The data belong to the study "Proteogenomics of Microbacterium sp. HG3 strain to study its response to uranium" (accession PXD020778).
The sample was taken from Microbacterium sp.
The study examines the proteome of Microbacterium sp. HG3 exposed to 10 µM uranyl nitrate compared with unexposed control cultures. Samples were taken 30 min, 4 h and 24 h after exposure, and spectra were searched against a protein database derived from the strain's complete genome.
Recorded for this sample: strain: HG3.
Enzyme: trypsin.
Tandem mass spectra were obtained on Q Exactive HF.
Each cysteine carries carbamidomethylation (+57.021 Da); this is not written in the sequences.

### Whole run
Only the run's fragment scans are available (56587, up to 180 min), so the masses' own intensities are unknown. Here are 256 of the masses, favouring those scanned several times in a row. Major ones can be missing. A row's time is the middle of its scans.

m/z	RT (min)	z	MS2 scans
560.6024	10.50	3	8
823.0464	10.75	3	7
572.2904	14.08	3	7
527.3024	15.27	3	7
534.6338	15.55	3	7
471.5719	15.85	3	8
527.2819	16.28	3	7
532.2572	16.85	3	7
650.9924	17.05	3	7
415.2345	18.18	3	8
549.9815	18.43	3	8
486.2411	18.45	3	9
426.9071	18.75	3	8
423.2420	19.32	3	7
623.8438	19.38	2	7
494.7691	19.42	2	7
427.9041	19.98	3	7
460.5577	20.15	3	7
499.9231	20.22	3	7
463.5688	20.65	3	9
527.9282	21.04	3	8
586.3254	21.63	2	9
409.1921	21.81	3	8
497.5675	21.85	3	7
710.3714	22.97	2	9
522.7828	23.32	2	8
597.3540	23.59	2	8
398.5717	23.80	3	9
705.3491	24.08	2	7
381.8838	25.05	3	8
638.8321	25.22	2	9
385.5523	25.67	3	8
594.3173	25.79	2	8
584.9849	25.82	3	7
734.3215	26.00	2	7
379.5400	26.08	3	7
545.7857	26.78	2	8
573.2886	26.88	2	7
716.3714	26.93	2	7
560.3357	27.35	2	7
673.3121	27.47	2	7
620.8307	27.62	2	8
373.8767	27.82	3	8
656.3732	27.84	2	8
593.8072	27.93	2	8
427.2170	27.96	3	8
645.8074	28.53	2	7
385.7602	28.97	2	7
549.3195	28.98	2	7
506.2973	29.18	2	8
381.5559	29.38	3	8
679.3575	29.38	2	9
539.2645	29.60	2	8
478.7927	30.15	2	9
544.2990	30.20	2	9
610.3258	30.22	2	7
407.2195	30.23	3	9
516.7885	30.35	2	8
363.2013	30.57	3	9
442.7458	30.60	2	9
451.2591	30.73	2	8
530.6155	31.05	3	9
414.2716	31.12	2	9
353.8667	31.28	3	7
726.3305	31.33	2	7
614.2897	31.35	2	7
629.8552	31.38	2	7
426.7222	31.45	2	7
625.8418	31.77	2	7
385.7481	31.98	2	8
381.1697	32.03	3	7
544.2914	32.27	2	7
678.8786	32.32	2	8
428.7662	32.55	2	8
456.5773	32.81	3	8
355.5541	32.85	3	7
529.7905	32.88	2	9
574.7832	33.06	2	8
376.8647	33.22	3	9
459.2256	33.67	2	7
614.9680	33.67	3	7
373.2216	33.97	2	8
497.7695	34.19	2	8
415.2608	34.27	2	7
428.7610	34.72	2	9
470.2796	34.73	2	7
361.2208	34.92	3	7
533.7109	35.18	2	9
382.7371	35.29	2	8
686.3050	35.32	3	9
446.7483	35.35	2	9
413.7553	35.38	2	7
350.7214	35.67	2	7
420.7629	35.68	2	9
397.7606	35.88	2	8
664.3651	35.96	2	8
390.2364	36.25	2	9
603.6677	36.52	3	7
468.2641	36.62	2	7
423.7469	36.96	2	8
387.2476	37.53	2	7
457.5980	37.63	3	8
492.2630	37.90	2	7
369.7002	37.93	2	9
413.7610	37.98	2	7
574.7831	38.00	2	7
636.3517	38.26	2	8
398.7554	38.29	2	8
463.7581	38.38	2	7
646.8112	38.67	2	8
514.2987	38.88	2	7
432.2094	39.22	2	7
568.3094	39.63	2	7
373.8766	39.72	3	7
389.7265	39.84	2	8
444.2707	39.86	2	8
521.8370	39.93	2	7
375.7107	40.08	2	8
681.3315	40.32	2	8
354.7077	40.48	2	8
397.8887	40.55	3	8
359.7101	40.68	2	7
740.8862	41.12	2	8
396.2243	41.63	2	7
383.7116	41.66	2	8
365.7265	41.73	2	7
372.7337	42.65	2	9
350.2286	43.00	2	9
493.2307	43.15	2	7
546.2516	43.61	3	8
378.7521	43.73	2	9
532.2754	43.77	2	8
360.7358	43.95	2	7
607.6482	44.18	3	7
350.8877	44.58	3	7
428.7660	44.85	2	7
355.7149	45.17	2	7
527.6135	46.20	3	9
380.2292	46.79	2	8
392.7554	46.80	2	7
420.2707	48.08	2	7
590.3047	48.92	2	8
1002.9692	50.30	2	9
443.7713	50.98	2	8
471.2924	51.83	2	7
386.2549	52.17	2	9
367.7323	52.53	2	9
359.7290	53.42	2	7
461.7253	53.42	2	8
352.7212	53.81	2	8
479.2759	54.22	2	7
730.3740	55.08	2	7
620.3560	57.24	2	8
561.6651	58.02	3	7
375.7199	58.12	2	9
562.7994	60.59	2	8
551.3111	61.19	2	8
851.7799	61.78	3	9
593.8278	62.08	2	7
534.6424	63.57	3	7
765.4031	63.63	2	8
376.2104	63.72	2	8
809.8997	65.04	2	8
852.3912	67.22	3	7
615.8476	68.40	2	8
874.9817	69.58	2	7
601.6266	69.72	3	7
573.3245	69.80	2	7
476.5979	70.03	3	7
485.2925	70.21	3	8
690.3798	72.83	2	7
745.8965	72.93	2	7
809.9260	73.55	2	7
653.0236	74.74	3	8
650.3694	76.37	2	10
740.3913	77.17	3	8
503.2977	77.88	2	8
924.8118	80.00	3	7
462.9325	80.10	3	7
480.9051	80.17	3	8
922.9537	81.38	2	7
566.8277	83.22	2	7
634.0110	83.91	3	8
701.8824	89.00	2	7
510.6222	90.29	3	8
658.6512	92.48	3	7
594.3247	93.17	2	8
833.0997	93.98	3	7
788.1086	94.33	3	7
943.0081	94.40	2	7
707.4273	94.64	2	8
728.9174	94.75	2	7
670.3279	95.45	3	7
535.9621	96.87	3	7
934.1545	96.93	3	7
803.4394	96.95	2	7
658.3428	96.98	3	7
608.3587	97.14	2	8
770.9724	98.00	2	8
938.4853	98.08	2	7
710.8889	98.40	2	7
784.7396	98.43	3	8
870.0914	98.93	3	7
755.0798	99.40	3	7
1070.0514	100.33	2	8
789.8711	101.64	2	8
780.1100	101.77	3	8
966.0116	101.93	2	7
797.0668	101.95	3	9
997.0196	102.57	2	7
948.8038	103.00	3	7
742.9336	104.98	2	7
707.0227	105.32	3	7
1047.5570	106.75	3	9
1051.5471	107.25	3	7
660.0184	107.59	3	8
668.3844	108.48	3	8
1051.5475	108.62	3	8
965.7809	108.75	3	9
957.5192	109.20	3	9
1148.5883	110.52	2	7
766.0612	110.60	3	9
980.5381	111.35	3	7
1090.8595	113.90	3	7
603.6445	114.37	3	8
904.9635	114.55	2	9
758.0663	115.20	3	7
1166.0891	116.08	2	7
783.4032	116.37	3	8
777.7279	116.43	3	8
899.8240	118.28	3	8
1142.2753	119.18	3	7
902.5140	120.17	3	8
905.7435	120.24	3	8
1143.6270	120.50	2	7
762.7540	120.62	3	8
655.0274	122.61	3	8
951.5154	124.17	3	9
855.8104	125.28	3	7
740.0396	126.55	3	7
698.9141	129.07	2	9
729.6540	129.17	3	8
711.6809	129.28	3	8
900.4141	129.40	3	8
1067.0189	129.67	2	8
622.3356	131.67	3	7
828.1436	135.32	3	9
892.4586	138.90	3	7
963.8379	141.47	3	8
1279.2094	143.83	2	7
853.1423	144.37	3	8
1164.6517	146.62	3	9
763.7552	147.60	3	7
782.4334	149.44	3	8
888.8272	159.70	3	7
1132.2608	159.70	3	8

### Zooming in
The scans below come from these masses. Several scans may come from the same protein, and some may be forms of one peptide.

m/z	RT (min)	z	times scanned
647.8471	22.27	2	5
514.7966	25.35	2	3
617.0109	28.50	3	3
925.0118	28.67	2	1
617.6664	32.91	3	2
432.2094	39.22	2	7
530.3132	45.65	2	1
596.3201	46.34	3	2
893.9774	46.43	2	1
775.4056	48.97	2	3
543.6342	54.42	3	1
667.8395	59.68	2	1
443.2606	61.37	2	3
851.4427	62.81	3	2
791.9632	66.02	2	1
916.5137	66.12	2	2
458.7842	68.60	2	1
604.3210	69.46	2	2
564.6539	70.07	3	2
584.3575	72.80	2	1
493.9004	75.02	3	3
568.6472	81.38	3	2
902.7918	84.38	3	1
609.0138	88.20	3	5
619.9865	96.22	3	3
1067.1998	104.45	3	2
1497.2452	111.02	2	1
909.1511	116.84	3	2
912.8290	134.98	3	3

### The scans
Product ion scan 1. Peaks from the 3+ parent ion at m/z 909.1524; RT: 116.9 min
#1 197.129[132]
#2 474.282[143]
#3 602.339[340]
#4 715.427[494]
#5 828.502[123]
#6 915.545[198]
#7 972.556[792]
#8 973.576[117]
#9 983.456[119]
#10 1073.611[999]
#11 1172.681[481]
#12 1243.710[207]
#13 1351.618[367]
Match: LGDQPTHYALEGSIAVTGSLIQWLR 90%
Source protein: Glycerol kinase GlpK (glpK, A0ACD4B1M4, Microbacterium maritypicum)
Fragment assignments: y3 at 474.282; y4 at 602.339; y5 at 715.427; y6 at 828.502; y7 at 915.545; y8 at 972.556; b9 at 983.456; y9 at 1073.611; y10 at 1172.681; y11 at 1243.710; b13-18 at 1351.618

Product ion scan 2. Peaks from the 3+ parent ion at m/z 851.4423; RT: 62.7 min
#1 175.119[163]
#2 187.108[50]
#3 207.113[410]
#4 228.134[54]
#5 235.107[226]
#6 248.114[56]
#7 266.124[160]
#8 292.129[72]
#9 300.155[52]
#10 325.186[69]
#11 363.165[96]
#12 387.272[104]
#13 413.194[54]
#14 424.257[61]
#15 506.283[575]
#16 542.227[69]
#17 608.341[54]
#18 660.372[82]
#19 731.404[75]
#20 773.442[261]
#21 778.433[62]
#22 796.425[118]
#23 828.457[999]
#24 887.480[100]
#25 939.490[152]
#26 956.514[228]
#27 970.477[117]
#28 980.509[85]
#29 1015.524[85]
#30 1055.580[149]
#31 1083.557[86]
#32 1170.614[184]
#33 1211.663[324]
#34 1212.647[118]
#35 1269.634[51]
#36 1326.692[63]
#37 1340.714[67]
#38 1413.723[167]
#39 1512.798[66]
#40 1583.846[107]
Match: GAHFEKGSGVLEGIDVQPASADVLR 99%
Fragment assignments: y1 at 175.119; internal-VQ at 228.134; b3-18 at 248.114; b3 at 266.124; internal-LEG at 300.155; internal-VQP at 325.186; y3 at 387.272; b4 at 413.194; b5 at 542.227; y6 at 660.372; y7 at 731.404; y8 at 828.457; y9-17 at 939.490; y9 at 956.514; b10 at 970.477; y10 at 1055.580; b11 at 1083.557; y11 at 1170.614; y23^2+ at 1212.647; b13 at 1269.634; y13 at 1340.714
Looks chimeric with: AYQPSPGLGVAVSDPVQNPGLPPHR [z=3] - b2 at 235.107; b3 at 363.165; y4 at 506.283; y7 at 773.442; y8 at 887.480; y11 at 1211.663; y12 at 1326.692; y13 at 1413.723; y14 at 1512.798

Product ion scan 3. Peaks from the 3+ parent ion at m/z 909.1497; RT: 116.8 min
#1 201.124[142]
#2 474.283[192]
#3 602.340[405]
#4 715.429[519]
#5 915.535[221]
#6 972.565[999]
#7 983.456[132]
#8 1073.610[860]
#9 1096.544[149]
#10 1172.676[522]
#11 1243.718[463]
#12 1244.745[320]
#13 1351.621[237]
Same precursor as scan 1 and at about the same time. Recurring here: scan 1's y3, y4, y5, y7, y8, y9, y10 and y11.
Match: LGDQPTHYALEGSIAVTGSLIQWLR 90%
Source protein: Glycerol kinase GlpK (glpK, A0ACD4B1M4, Microbacterium maritypicum)
Fragment assignments: internal-SI at 201.124; y3 at 474.283; y4 at 602.340; y5 at 715.429; y7 at 915.535; y8 at 972.565; b9 at 983.456; y9 at 1073.610; b10 at 1096.544; y10 at 1172.676; y11 at 1243.718; b13-18 at 1351.621

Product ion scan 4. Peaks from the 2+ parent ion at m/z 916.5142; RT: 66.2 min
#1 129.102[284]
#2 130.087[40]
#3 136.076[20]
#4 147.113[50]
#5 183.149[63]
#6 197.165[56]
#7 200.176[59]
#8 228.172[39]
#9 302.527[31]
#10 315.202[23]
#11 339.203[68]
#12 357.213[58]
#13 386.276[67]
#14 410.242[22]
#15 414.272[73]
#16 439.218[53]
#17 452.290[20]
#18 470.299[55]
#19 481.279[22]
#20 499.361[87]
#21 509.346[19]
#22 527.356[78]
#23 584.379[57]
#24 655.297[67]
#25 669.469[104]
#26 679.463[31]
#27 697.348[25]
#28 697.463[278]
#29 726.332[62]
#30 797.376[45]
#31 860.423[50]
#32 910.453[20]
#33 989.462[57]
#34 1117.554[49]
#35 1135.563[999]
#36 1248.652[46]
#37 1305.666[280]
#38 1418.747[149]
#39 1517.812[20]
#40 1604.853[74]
Match: KVSVIGLPGALAASEYEK 50%; or KVSVIGIPGALAASEYEK 50%
Source protein: Isocitrate lyase/phosphoenolpyruvate mutase family protein (PWF71_09870, A0AAJ5SH37, Microbacterium maritypicum)
Fragment assignments, assuming the first: y1-18 at 129.102; y1-17 at 130.087; imm Y at 136.076; y1 at 147.113; a2 at 200.176; b2 at 228.172; b3 at 315.202; internal-LPGA at 339.203; internal-SVIG at 357.213; a4 at 386.276; internal-PGALA at 410.242; b4 at 414.272; y3 at 439.218; internal-PGALAA at 481.279; a5 at 499.361; b5-18 at 509.346; b5 at 527.356; b6 at 584.379; y5 at 655.297; a7 at 669.469; b7 at 697.463; y6 at 726.332; y7 at 797.376; y8 at 910.453; y11-18 at 1117.554; y11 at 1135.563; y12 at 1248.652; y13 at 1305.666; y14 at 1418.747; y15 at 1517.812; y16 at 1604.853

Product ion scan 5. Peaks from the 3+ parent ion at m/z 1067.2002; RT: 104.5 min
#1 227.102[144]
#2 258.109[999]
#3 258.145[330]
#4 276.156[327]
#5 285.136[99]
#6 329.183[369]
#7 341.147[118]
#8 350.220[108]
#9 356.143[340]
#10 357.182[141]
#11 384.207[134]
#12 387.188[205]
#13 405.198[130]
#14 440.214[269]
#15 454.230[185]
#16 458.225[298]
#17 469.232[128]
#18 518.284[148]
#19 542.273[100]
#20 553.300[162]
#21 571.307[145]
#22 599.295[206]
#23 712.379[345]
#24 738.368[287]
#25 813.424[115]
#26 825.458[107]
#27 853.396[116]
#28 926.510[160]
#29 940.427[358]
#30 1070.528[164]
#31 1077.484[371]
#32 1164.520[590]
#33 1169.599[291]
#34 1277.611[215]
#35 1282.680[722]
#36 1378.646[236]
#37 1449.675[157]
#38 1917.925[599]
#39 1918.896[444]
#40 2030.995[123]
Match: AADVTLGSAFHVIPEELATLSHSDGYLEEK 99%
Fragment assignments: internal-PE at 227.102; b3 at 258.109; y2-18 at 258.145; y2 at 276.156; internal-FH at 285.136; internal-LGSA at 329.183; internal-HVI at 350.220; internal-PEE at 356.143; y3-18 at 387.188; y3 at 405.198; b5-18 at 440.214; b5 at 458.225; internal-IPEE at 469.232; y4 at 518.284; b6-18 at 553.300; b6 at 571.307; y6 at 738.368; y7 at 853.396; y8 at 940.427; b11 at 1070.528; y9 at 1077.484; y10 at 1164.520; b12 at 1169.599; y11 at 1277.611; b13 at 1282.680; y12 at 1378.646; y13 at 1449.675; y17 at 1917.925; y18 at 2030.995

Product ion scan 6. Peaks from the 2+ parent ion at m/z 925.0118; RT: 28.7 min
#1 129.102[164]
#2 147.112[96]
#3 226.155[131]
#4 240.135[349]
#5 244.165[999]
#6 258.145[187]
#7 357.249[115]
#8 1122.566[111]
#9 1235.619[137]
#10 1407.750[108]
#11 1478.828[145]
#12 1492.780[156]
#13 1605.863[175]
Match: GSIIATGQKEHEQILPK 90%
Source protein: Glycerol kinase GlpK (glpK, A0ACD4B1M4, Microbacterium maritypicum)
Fragment assignments: y1-18 at 129.102; y1 at 147.112; y2-18 at 226.155; b3-18 at 240.135; y2 at 244.165; b3 at 258.145; y3 at 357.249; y12 at 1407.750; b14 at 1492.780; b15 at 1605.863

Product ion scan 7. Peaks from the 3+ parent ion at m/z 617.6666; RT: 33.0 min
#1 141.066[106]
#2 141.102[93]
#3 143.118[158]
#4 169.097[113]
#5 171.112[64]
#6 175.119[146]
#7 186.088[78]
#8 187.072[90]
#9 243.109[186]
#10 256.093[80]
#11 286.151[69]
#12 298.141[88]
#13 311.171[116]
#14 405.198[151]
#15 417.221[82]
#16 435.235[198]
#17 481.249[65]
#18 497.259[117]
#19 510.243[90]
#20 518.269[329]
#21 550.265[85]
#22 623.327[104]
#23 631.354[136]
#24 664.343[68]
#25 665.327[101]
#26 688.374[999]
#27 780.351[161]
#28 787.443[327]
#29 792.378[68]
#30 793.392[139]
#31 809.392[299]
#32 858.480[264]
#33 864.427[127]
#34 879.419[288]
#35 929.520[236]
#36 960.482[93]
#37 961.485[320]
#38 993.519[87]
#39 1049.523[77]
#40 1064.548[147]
Match: ADLTRHDIAAVGITNQR 85%; or ADITRHDIAAVGITNQR 10%
Source protein: Glycerol kinase GlpK (glpK, A0ACD4B1M4, Microbacterium maritypicum)
Fragment assignments, assuming the first: internal-AV-28 at 143.118; internal-AV at 171.112; y1 at 175.119; b2 at 187.072; y2-17 at 286.151; b7^2+ at 405.198; y3 at 417.221; b9^2+ at 497.259; internal-TRHD at 510.243; y4 at 518.269; y5 at 631.354; y6 at 688.374; y7 at 787.443; b7 at 809.392; y8 at 858.480; y9 at 929.520; b9 at 993.519; b10 at 1064.548
Looks chimeric with: ANGIVDTEPYR [z=2] - b2 at 186.088; b3 at 243.109; y3 at 435.235; y5 at 665.327; y6 at 780.351; y7 at 879.419; y9 at 1049.523

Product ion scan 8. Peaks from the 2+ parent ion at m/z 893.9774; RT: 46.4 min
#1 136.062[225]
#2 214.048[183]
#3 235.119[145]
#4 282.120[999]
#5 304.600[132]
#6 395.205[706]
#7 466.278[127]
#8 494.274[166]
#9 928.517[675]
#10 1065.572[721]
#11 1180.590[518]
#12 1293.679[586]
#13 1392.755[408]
Match: GSHIVLDHPELLEATR 90%
Fragment assignments: internal-HP at 235.119; b3 at 282.120; b4 at 395.205; a5 at 466.278; b5 at 494.274; y8 at 928.517; y9 at 1065.572; y10 at 1180.590; y11 at 1293.679; y12 at 1392.755

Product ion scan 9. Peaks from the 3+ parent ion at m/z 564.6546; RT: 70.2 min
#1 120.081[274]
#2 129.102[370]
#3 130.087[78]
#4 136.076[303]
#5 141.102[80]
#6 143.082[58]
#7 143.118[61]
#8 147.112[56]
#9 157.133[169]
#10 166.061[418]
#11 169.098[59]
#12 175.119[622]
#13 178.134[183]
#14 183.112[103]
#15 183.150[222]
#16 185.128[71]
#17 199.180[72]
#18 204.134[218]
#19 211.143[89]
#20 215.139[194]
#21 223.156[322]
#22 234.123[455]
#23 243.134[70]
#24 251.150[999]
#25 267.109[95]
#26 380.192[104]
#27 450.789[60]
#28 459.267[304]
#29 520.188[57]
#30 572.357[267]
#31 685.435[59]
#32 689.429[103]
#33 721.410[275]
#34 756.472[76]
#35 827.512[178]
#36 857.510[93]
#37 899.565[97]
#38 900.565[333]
Match: LHETDRIAALIGNLR 75%; or LHETDRIAALIGNIR 25%
Fragment assignments, assuming the first: internal-AA at 143.082; internal-IA-28 at 157.133; y1 at 175.119; internal-IA at 185.128; a2 at 223.156; b2 at 251.150; internal-HE at 267.109; b3 at 380.192; y4 at 459.267; y5 at 572.357; y6 at 685.435; y13^2+ at 721.410; y7 at 756.472; y8 at 827.512

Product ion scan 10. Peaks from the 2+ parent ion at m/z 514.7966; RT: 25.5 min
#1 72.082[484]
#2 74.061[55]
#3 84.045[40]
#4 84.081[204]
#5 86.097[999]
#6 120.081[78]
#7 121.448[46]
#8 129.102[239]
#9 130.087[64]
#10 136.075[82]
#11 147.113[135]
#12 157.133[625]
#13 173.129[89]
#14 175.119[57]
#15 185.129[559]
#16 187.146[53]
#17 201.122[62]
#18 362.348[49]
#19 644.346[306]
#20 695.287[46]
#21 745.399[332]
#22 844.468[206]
Match: AIVTGGAGGIGR 90%
Source protein: Glucose 1-dehydrogenase (NMQ05_01415, A0ACD4B741, Microbacterium maritypicum)
Fragment assignments: imm V at 72.082; imm T at 74.061; imm L/I at 86.097; a2 at 157.133; internal-VT-28 at 173.129; y1 at 175.119; b2 at 185.129; internal-VT at 201.122; y8 at 644.346; y9 at 745.399; y10 at 844.468

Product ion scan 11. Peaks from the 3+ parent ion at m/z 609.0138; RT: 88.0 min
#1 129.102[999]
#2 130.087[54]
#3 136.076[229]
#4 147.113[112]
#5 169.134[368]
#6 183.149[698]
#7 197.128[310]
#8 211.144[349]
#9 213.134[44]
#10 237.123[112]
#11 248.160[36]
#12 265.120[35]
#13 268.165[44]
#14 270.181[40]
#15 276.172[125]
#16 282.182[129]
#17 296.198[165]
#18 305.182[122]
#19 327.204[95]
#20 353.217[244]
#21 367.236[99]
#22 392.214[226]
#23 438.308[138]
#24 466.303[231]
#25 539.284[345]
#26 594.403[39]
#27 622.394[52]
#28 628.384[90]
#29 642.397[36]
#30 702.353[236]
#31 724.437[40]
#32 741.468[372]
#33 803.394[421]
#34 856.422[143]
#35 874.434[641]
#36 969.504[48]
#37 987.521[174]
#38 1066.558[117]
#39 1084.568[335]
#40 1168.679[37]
Match: FKPVVGLPLATYFSGTK 99%
Source protein: Glycerol kinase GlpK (glpK, A0ACD4B1M4, Microbacterium maritypicum)
Fragment assignments: y1-18 at 129.102; y1-17 at 130.087; imm Y at 136.076; y1 at 147.113; internal-PV-28 at 169.134; internal-LP-28 at 183.149; internal-PV at 197.128; internal-LP at 211.144; internal-TY-28 at 237.123; y2 at 248.160; internal-TY at 265.120; internal-GLP at 268.165; internal-VGL at 270.181; b2 at 276.172; internal-PLA at 282.182; internal-PVV at 296.198; y3 at 305.182; internal-PVVG at 353.217; internal-VGLP at 367.236; y4 at 392.214; internal-PVVGL at 466.303; y5 at 539.284; b6 at 628.384; y6 at 702.353; b7-17 at 724.437; b7 at 741.468; y7 at 803.394; y8-18 at 856.422; y8 at 874.434; y9-18 at 969.504; y9 at 987.521; y10-18 at 1066.558; y10 at 1084.568

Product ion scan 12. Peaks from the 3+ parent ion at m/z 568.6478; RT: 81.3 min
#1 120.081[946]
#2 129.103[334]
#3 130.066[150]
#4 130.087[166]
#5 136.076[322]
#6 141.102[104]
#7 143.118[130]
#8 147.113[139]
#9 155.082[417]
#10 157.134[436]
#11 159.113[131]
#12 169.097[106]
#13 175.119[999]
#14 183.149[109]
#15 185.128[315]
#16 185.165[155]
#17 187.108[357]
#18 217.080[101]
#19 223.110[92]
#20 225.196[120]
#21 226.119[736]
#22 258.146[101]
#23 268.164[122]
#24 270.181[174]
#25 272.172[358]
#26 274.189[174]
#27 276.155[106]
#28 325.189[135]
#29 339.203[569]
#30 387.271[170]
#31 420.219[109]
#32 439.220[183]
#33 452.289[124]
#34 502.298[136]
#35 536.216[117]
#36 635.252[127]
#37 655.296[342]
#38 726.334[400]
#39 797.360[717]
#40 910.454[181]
Match: VSVIGLPGALAASEYEK 50%; or VSVIGIPGALAASEYEK 50%
Source protein: Isocitrate lyase/phosphoenolpyruvate mutase family protein (PWF71_09870, A0AAJ5SH37, Microbacterium maritypicum)
Fragment assignments, assuming the first: y1-18 at 129.103; y1-17 at 130.087; imm Y at 136.076; y1 at 147.113; a2 at 159.113; b2-18 at 169.097; b2 at 187.108; internal-PGA at 226.119; y2-18 at 258.146; b3-18 at 268.164; internal-VIG at 270.181; y2 at 276.155; internal-GLPG at 325.189; internal-LPGA at 339.203; y3 at 439.220; y5 at 655.296; y6 at 726.334; y8 at 910.454

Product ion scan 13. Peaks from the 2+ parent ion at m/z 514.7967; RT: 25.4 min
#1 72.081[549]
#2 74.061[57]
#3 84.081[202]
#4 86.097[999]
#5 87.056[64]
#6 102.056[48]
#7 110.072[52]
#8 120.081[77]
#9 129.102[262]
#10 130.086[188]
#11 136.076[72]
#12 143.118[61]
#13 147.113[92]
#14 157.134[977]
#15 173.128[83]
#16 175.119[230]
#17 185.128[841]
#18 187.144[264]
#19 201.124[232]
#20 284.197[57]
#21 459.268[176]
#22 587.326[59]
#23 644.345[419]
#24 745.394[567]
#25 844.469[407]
The same precursor as scan 10 and at about the same time. Shared peaks include that scan's b2, y1, y8, y9 and y10.
Match: AIVTGGAGGIGR 99%
Source protein: Glucose 1-dehydrogenase (NMQ05_01415, A0ACD4B741, Microbacterium maritypicum)
Fragment assignments: imm V at 72.081; imm T at 74.061; imm L/I at 86.097; a2 at 157.134; internal-VT-28 at 173.128; y1 at 175.119; b2 at 185.128; internal-VT at 201.124; b3 at 284.197; y5 at 459.268; y7 at 587.326; y8 at 644.345; y9 at 745.394; y10 at 844.469

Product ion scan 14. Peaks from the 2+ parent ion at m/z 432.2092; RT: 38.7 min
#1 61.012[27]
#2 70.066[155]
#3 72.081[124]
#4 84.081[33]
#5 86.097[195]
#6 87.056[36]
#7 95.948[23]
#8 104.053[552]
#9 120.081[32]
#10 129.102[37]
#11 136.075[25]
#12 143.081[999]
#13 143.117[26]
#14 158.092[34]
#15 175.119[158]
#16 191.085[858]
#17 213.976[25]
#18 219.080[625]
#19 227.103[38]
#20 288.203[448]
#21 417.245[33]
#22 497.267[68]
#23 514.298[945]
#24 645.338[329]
Match: SMMPEIR 99%
Source protein: Glycerol kinase GlpK (glpK, A0ACD4B1M4, Microbacterium maritypicum)
Fragment assignments: imm P at 70.066; imm L/I at 86.097; imm M at 104.053; y1-17 at 158.092; y1 at 175.119; a2 at 191.085; b2 at 219.080; internal-PE at 227.103; y2 at 288.203; y3 at 417.245; y4-17 at 497.267; y4 at 514.298; y5 at 645.338

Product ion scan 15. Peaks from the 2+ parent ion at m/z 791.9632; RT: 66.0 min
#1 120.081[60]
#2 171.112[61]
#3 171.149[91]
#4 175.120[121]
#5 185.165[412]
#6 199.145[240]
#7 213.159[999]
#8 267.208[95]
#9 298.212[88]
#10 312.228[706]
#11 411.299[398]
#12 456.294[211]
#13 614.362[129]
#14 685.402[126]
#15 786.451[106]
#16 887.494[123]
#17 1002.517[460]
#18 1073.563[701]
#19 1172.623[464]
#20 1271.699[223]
Match: VLVVVADTTASAPALR 99%
Source protein: DUF58 domain-containing protein (F6W70_12115, A0AAD3ZY18, Microbacterium maritypicum)
Fragment assignments: internal-VA at 171.112; internal-VV-28 at 171.149; y1 at 175.120; a2 at 185.165; internal-VV at 199.145; b2 at 213.159; internal-VVV at 298.212; b3 at 312.228; b4 at 411.299; y4 at 456.294; y6 at 614.362; y7 at 685.402; y8 at 786.451; y9 at 887.494; y10 at 1002.517; y11 at 1073.563; y12 at 1172.623; y13 at 1271.699

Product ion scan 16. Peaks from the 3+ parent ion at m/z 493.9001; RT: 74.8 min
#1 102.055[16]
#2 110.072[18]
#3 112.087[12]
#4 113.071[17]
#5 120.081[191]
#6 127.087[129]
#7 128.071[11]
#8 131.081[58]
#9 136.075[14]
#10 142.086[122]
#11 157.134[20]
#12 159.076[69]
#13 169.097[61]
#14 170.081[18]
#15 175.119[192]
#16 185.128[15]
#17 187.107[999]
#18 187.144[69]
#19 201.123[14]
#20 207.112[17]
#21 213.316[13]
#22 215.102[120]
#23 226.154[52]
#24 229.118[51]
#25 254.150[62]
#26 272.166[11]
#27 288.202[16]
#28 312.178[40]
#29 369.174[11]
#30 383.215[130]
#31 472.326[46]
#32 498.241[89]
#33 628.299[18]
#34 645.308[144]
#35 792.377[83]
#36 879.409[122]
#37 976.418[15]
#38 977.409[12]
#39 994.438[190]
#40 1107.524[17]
Match: DVGTIDSFFDAHR 99%
Fragment assignments: imm H at 110.072; imm R-17 at 112.087; imm F at 120.081; internal-GT-28 at 131.081; internal-GT at 159.076; y1 at 175.119; a2 at 187.107; internal-ID-28 at 201.123; b2 at 215.102; internal-ID at 229.118; y2 at 312.178; y3 at 383.215; y4 at 498.241; y5 at 645.308; y6 at 792.377; y7 at 879.409; y8-18 at 976.418; y8-17 at 977.409; y8 at 994.438; y9 at 1107.524

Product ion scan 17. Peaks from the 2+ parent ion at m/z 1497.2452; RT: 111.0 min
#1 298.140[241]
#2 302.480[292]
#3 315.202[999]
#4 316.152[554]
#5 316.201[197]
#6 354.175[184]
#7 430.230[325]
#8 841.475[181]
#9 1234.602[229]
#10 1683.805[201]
Match: VSELPAGQGLNAASGEYVDM(+15.99)FGAGIIDPAK 60%
Fragment assignments: b3-18 at 298.140; y3 at 315.202; b3 at 316.152; internal-PAGQ at 354.175; y4 at 430.230; y9 at 841.475; y25^2+ at 1234.602

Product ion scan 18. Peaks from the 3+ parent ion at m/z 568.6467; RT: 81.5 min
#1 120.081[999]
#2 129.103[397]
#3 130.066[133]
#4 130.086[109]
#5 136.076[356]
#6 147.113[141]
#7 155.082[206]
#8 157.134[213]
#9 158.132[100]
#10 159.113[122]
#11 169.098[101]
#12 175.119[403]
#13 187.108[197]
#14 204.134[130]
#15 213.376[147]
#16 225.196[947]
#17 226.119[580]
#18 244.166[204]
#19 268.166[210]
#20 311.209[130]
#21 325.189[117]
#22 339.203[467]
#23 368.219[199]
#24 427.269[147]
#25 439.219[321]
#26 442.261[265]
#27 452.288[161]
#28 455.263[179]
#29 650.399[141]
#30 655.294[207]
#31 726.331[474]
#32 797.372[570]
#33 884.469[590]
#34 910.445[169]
Match: VSVIGLPGALAASEYEK 45%; or VSVIGIPGALAASEYEK 45%
Source protein: Isocitrate lyase/phosphoenolpyruvate mutase family protein (PWF71_09870, A0AAJ5SH37, Microbacterium maritypicum)
Fragment assignments, assuming the first: y1-18 at 129.103; y1-17 at 130.086; imm Y at 136.076; y1 at 147.113; a2 at 159.113; b2-18 at 169.098; b2 at 187.108; internal-PGA at 226.119; b3-18 at 268.166; internal-GLPG at 325.189; internal-LPGA at 339.203; y3 at 439.219; y5 at 655.294; y6 at 726.331; y7 at 797.372; y8 at 910.445

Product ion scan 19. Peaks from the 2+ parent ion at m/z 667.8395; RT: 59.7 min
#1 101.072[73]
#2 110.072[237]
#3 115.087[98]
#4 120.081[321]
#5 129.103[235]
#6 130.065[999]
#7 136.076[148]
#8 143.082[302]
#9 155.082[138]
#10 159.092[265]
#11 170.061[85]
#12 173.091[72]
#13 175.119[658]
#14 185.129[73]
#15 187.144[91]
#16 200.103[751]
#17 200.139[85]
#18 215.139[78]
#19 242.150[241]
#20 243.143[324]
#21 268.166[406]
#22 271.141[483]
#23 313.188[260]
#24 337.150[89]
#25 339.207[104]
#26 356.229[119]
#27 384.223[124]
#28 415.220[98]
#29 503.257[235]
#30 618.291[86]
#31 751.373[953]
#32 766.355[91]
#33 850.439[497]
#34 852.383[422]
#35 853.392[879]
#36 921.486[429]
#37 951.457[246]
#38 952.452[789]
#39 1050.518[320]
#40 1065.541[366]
Match: AAGALVSFDVNDR 99%
Source protein: Sugar kinase (PWF71_12175, A0AAJ5SFG2, Microbacterium maritypicum)
Fragment assignments: a2 at 115.087; imm F at 120.081; b2 at 143.082; y1 at 175.119; b3 at 200.103; internal-GAL at 242.150; b4 at 271.141; internal-AGAL at 313.188; a5 at 356.229; b5 at 384.223; y4 at 503.257; y5 at 618.291; y7 at 852.383; y8 at 951.457

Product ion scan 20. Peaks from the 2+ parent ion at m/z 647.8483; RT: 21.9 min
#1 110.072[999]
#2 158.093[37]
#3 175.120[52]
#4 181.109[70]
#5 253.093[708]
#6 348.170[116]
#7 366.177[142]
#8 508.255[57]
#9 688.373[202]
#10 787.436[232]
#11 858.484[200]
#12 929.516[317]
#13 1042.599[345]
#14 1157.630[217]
Compared with scan 7, this peptide measures about 556.30 Da lighter. The peaks in common include scan 7's y1, y6, y7, y8 and y9. Shifted by that mass: that scan's b7 to 253.093 (b2 here), b10 to 508.255 (b5 here).
Match: HDIAAVGITNQR 99%
Source protein: Glycerol kinase GlpK (glpK, A0ACD4B1M4, Microbacterium maritypicum)
Fragment assignments: imm H at 110.072; y1-17 at 158.093; y1 at 175.120; b2 at 253.093; b3-18 at 348.170; b3 at 366.177; b5 at 508.255; y6 at 688.373; y7 at 787.436; y8 at 858.484; y9 at 929.516; y10 at 1042.599; y11 at 1157.630

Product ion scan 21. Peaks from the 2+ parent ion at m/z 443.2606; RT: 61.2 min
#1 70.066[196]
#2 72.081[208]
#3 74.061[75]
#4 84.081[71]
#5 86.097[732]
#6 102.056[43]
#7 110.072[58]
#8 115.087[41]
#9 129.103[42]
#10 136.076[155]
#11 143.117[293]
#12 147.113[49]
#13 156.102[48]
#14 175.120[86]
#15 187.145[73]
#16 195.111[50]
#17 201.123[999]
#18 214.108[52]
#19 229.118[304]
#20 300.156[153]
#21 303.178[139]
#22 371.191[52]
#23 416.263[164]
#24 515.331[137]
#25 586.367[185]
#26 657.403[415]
Match: DIAAVIGAR 50%; or DIAAVLGAR 50%
Source protein: DUF58 domain-containing protein (F6W70_12115, A0AAD3ZY18, Microbacterium maritypicum)
Fragment assignments, assuming the first: imm V at 72.081; imm L/I at 86.097; y1 at 175.120; a2 at 201.123; b2 at 229.118; b3 at 300.156; y3 at 303.178; b4 at 371.191; y4 at 416.263; y5 at 515.331; y6 at 586.367; y7 at 657.403

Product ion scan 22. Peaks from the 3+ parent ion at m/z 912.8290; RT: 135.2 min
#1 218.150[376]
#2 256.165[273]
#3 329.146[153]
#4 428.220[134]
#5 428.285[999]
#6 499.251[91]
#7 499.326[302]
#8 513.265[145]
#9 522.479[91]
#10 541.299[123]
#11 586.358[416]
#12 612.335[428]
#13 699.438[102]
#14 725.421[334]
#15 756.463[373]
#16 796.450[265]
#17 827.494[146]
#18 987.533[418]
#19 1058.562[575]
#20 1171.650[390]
Match: LAAADAVIAAADGGIDAVIACAGISAPIAK 99%
Fragment assignments: y2 at 218.150; b3 at 256.165; internal-AAAD at 329.146; y4 at 428.285; y5 at 499.326; b6 at 513.265; y6 at 586.358; b7 at 612.335; y7 at 699.438; b8 at 725.421; y8 at 756.463; b9 at 796.450; y9 at 827.494; y10 at 987.533; y11 at 1058.562; y12 at 1171.650

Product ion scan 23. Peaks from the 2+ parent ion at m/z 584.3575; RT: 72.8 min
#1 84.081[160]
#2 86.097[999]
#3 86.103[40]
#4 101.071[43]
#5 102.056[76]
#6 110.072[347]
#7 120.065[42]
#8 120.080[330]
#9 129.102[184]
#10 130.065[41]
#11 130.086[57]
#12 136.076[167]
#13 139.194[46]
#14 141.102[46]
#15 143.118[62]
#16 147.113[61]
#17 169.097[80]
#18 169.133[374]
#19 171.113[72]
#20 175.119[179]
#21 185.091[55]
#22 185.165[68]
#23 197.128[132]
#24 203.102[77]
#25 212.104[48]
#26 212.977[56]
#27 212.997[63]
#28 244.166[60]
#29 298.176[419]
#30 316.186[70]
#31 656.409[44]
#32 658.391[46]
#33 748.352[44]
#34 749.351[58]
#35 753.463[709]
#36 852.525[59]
Match: TTLVPPLLASR 99%
Source protein: ATP-dependent helicase HrpB (hrpB, A0AAJ5VCH9, Microbacterium maritypicum)
Fragment assignments: imm L/I at 86.097; internal-VP-28 at 169.133; y1 at 175.119; b2-18 at 185.091; internal-VP at 197.128; b2 at 203.102; b3-18 at 298.176; b3 at 316.186; y6 at 656.409; y7 at 753.463; y8 at 852.525

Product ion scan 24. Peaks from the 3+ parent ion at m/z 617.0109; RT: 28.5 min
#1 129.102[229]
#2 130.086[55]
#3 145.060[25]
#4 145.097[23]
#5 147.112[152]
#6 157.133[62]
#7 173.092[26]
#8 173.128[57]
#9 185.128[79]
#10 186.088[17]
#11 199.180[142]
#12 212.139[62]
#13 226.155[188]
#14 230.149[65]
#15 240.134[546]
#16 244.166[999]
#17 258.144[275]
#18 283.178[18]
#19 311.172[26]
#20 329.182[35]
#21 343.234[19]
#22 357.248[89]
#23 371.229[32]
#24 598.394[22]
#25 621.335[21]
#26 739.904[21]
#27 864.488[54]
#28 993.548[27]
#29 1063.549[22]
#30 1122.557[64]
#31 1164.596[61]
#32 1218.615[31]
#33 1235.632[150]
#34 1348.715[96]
Same neutral mass as scan 6, in a different charge state and at about the same time. Shared peaks include that scan's b3, y1, y2 and y3.
Match: GSIIATGQKEHEQILPK 99%
Source protein: Glycerol kinase GlpK (glpK, A0ACD4B1M4, Microbacterium maritypicum)
Fragment assignments: y1-18 at 129.102; y1-17 at 130.086; b2 at 145.060; internal-AT-28 at 145.097; y1 at 147.112; internal-IA-28 at 157.133; internal-AT at 173.092; internal-IA at 185.128; internal-GQ at 186.088; y2-18 at 226.155; a3 at 230.149; b3-18 at 240.134; y2 at 244.166; b3 at 258.144; a4 at 343.234; y3 at 357.248; b4 at 371.229; y5 at 598.394; y13^2+ at 739.904; y7 at 864.488; y8 at 993.548

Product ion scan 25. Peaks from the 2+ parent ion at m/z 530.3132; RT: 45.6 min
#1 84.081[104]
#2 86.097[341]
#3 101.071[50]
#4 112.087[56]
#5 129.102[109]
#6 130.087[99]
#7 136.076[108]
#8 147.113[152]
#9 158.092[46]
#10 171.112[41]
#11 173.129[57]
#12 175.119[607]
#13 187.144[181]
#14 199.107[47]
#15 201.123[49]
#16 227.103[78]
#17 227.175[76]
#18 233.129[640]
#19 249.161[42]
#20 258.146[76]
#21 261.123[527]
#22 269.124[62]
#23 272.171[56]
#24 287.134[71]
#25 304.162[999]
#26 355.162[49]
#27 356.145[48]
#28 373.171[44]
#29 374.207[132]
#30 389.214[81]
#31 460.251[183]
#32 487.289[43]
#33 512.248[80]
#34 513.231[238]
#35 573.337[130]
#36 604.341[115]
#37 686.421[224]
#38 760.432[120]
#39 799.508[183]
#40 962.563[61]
Match: M(+15.99)ILLLTSPR 75%
Fragment assignments: imm L/I at 86.097; imm R-17 at 112.087; y1-17 at 158.092; y1 at 175.119; internal-IL at 227.175; a2 at 233.129; b2 at 261.123; y2 at 272.171; b3 at 374.207; y4 at 460.251; b4 at 487.289; y5 at 573.337; y6 at 686.421; y7 at 799.508

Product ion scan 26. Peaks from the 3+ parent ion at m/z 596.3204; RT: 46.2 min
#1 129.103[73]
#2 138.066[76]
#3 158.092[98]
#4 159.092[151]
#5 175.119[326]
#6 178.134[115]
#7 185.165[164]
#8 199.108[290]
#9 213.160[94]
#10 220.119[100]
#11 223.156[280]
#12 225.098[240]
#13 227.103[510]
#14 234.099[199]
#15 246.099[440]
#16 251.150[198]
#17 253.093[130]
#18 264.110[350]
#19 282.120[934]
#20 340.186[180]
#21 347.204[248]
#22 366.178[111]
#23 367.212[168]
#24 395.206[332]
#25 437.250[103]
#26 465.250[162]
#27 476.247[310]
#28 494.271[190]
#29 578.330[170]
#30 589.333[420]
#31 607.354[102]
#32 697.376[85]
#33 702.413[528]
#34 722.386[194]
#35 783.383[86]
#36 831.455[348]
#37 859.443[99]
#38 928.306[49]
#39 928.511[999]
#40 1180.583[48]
Same neutral mass as scan 8, at another charge and at about the same time. Shared peaks include that scan's b3, b4, b5, y8 and y10.
Match: GSHIVLDHPELLEATR 99%
Fragment assignments: y1-17 at 158.092; y1 at 175.119; internal-IV-28 at 185.165; internal-PE-28 at 199.108; internal-IV at 213.160; internal-HI-28 at 223.156; internal-SH at 225.098; internal-PE at 227.103; internal-HI at 251.150; internal-DH at 253.093; b3-18 at 264.110; b3 at 282.120; internal-PEL at 340.186; y3 at 347.204; internal-LDH at 366.178; a4 at 367.212; b4 at 395.206; internal-SHIV at 437.250; y4 at 476.247; b5 at 494.271; y5 at 589.333; b6 at 607.354; y6 at 702.413; b7 at 722.386; y7 at 831.455; b8 at 859.443; y8 at 928.511; y10 at 1180.583

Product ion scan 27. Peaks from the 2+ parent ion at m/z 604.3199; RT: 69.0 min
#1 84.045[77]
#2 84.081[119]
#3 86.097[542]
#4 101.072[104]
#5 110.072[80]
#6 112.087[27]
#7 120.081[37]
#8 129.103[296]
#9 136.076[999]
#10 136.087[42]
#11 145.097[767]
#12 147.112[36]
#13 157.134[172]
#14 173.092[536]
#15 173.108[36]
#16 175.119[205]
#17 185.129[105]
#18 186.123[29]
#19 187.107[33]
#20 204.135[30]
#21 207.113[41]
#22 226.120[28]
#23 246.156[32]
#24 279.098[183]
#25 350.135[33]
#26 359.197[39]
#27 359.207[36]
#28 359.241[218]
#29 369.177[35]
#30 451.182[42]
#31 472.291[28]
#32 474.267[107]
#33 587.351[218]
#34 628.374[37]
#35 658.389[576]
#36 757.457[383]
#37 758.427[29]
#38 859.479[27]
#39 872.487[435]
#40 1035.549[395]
Match: TAYDVALDLAR 99%
Source protein: DUF58 domain-containing protein (F6W70_12115, A0AAD3ZY18, Microbacterium maritypicum)
Fragment assignments: imm L/I at 86.097; imm R-17 at 112.087; imm Y at 136.076; a2 at 145.097; internal-AL-28 at 157.134; b2 at 173.092; y1 at 175.119; internal-AL at 185.129; y2 at 246.156; internal-YD at 279.098; internal-AYD at 350.135; y3 at 359.241; b4 at 451.182; y4 at 474.267; y5 at 587.351; y6 at 658.389; y7 at 757.457; y8 at 872.487; y9 at 1035.549

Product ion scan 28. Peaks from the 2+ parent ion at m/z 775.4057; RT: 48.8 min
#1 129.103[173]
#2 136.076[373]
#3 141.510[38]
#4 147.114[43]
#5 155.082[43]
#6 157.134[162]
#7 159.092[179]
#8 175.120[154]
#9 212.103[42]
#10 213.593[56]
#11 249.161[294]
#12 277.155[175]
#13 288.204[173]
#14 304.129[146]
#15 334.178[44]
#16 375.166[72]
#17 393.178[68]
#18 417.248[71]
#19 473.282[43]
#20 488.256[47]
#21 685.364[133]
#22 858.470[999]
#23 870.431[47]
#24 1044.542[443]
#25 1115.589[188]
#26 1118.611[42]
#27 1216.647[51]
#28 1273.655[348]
Match: IYGTAWPTKDELR 99%
Source protein: Threonine--tRNA ligase (thrS, A0A147F646, Microbacterium testaceum)
Fragment assignments: imm Y at 136.076; imm W at 159.092; y1 at 175.120; a2 at 249.161; b2 at 277.155; y2 at 288.204; b3 at 334.178; internal-YGTA at 393.178; y3 at 417.248; b5-18 at 488.256; y7 at 858.470; y8 at 1044.542; y9 at 1115.589; y10 at 1216.647; y11 at 1273.655

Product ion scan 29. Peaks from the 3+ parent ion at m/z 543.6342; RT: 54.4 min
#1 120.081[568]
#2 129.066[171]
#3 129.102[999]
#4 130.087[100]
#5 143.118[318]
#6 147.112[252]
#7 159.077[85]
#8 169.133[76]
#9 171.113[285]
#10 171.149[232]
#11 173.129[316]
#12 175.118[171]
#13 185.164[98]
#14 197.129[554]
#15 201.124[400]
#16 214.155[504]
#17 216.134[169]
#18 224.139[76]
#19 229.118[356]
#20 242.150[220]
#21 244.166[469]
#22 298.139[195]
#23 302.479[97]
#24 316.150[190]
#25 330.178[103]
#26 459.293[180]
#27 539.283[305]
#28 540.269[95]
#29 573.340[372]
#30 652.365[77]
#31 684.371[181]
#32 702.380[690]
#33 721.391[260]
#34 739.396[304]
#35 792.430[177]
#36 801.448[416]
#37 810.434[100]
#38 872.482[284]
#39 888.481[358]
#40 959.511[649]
Match: QLLDSLSAVENSKPK 99%
Source protein: DUF58 domain-containing protein (F6W70_12115, A0AAD3ZY18, Microbacterium maritypicum)
Fragment assignments: y1-18 at 129.102; y1-17 at 130.087; internal-AV-28 at 143.118; y1 at 147.112; internal-SA at 159.077; internal-AV at 171.113; internal-SL-28 at 173.129; internal-SL at 201.124; a2 at 214.155; internal-SK at 216.134; b2-18 at 224.139; internal-LD at 229.118; b2 at 242.150; y2 at 244.166; internal-LDS-18 at 298.139; internal-LDS at 316.150; internal-NSK at 330.178; y4 at 459.293; b5-18 at 539.283; b5-17 at 540.269; y5 at 573.340; b6-18 at 652.365; y6-18 at 684.371; y6 at 702.380; b7-18 at 739.396; y7 at 801.448; b8-18 at 810.434; y8 at 872.482; y9 at 959.511

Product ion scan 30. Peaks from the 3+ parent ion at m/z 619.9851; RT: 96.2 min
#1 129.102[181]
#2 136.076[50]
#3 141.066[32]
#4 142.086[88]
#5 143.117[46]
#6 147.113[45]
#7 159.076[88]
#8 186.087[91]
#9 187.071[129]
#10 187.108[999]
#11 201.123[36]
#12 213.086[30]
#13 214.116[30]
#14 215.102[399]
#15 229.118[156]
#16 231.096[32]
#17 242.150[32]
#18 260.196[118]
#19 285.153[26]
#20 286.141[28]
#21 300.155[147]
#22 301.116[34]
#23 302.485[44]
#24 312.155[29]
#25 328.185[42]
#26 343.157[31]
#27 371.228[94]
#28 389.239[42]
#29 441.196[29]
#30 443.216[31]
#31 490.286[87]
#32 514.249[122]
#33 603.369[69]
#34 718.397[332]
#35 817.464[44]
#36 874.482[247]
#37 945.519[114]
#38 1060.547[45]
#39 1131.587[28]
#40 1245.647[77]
Match: DVLDAVNADAGVDLTELK 99%
Source protein: Glycerol kinase GlpK (glpK, A0ACD4B1M4, Microbacterium maritypicum)
Fragment assignments: y1-18 at 129.102; y1 at 147.113; internal-DA-28 at 159.076; internal-NA at 186.087; internal-DA at 187.071; a2 at 187.108; internal-LD-28 at 201.123; internal-TE-18 at 213.086; internal-VN at 214.116; b2 at 215.102; internal-LD at 229.118; internal-TE at 231.096; y2 at 260.196; internal-AVN at 285.153; internal-DAV at 286.141; internal-LDA at 300.155; internal-NAD at 301.116; b3 at 328.185; internal-DAGV at 343.157; y3-18 at 371.228; y3 at 389.239; b4 at 443.216; y4 at 490.286; b5 at 514.249; y5 at 603.369; y6 at 718.397; y7 at 817.464; y8 at 874.482; y9 at 945.519; y10 at 1060.547; y11 at 1131.587

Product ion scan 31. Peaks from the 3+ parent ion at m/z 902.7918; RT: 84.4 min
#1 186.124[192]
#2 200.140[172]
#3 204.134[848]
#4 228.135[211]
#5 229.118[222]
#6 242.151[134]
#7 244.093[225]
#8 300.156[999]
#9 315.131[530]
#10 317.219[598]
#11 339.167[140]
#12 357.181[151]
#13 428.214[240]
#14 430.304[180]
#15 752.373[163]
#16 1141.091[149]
Match: AIDAGINIIDTADRYSQGGSEELIGK 30%; or ALDAGINIIDTADRYSQGGSEELIGK 30%
Fragment assignments, assuming the first: y2-18 at 186.124; internal-IN-28 at 200.140; y2 at 204.134; internal-IN at 228.135; internal-ID at 229.118; internal-AGI at 242.151; internal-DAG at 244.093; b3 at 300.156; y3 at 317.219; b5 at 428.214; y4 at 430.304

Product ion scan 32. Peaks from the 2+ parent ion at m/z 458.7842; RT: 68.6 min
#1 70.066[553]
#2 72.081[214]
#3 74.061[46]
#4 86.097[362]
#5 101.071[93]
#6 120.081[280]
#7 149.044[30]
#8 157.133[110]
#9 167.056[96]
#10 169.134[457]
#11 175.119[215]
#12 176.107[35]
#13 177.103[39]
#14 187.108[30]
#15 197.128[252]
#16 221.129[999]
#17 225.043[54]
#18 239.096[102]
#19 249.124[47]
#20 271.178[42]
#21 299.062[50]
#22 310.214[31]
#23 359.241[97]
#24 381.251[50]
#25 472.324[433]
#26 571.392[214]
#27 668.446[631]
Match: TFPVIALR 99%
Source protein: NUDIX hydrolase (NMQ05_13755, A0ACD4B481, Microbacterium maritypicum)
Fragment assignments: imm P at 70.066; imm V at 72.081; a1 at 74.061; imm L/I at 86.097; imm F at 120.081; internal-PV-28 at 169.134; y1 at 175.119; internal-PV at 197.128; a2 at 221.129; b2 at 249.124; y2-17 at 271.178; internal-PVI at 310.214; y3 at 359.241; internal-PVIA at 381.251; y4 at 472.324; y5 at 571.392; y6 at 668.446

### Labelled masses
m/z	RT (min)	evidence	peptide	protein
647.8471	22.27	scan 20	HDIAAVGITNQR	glpK
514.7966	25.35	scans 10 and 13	AIVTGGAGGIGR	Glucose 1-dehydrogenase (A0ACD4B741)
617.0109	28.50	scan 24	GSIIATGQKEHEQILPK	glpK
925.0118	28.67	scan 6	GSIIATGQKEHEQILPK	glpK
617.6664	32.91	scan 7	ADLTRHDIAAVGITNQR	glpK
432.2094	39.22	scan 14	SMMPEIR	glpK
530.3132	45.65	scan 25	M(+15.99)ILLLTSPR (uncertain)	-
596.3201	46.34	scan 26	GSHIVLDHPELLEATR	-
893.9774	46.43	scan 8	GSHIVLDHPELLEATR	-
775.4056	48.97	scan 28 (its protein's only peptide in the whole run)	IYGTAWPTKDELR	thrS (rests on one peptide)
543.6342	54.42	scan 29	QLLDSLSAVENSKPK	DUF58 domain-containing protein (A0AAD3ZY18)
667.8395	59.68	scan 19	AAGALVSFDVNDR	Sugar kinase (A0AAJ5SFG2)
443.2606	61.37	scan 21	DIAAVIGAR (I or L uncertain)	DUF58 domain-containing protein (A0AAD3ZY18)
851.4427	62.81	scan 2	GAHFEKGSGVLEGIDVQPASADVLR	-
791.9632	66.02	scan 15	VLVVVADTTASAPALR	DUF58 domain-containing protein (A0AAD3ZY18)
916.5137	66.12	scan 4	KVSVIGLPGALAASEYEK (I or L uncertain)	Isocitrate lyase/phosphoenolpyruvate mutase family protein (A0AAJ5SH37)
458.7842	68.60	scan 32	TFPVIALR	NUDIX hydrolase (A0ACD4B481)
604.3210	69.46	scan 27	TAYDVALDLAR	DUF58 domain-containing protein (A0AAD3ZY18)
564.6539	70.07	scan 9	LHETDRIAALIGNLR (I or L uncertain)	-
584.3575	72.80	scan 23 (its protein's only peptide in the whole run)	TTLVPPLLASR	hrpB (rests on one peptide)
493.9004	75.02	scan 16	DVGTIDSFFDAHR	-
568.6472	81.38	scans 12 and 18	VSVIGLPGALAASEYEK (I or L uncertain)	Isocitrate lyase/phosphoenolpyruvate mutase family protein (A0AAJ5SH37)
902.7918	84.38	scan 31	AIDAGINIIDTADRYSQGGSEELIGK (only a guess)	-
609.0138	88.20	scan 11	FKPVVGLPLATYFSGTK	glpK
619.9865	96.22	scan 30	DVLDAVNADAGVDLTELK	glpK
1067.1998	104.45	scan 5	AADVTLGSAFHVIPEELATLSHSDGYLEEK	-
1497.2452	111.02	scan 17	VSELPAGQGLNAASGEYVDM(+15.99)FGAGIIDPAK (uncertain)	-
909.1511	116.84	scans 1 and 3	LGDQPTHYALEGSIAVTGSLIQWLR	glpK
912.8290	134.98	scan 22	LAAADAVIAAADGGIDAVIACAGISAPIAK	-

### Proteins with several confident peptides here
- Scans 1, 3, 6, 7, 11, 14, 20, 24 and 30: 7 peptides of Glycerol kinase GlpK (glpK, A0ACD4B1M4, Microbacterium maritypicum). These scans cover residues 24-40, 66-82, 123-139, 214-220, 295-319 and 392-409 of its 504 residues.
- Scans 4, 12 and 18: 2 peptides of Isocitrate lyase/phosphoenolpyruvate mutase family protein (PWF71_09870, A0AAJ5SH37, Microbacterium maritypicum). These scans cover residues 198-215 of its 256 residues.
- Scans 15, 21, 27 and 29: 4 peptides of DUF58 domain-containing protein (F6W70_12115, A0AAD3ZY18, Microbacterium maritypicum). These scans cover residues 21-29, 89-99, 319-333 and 380-395 of its 420 residues.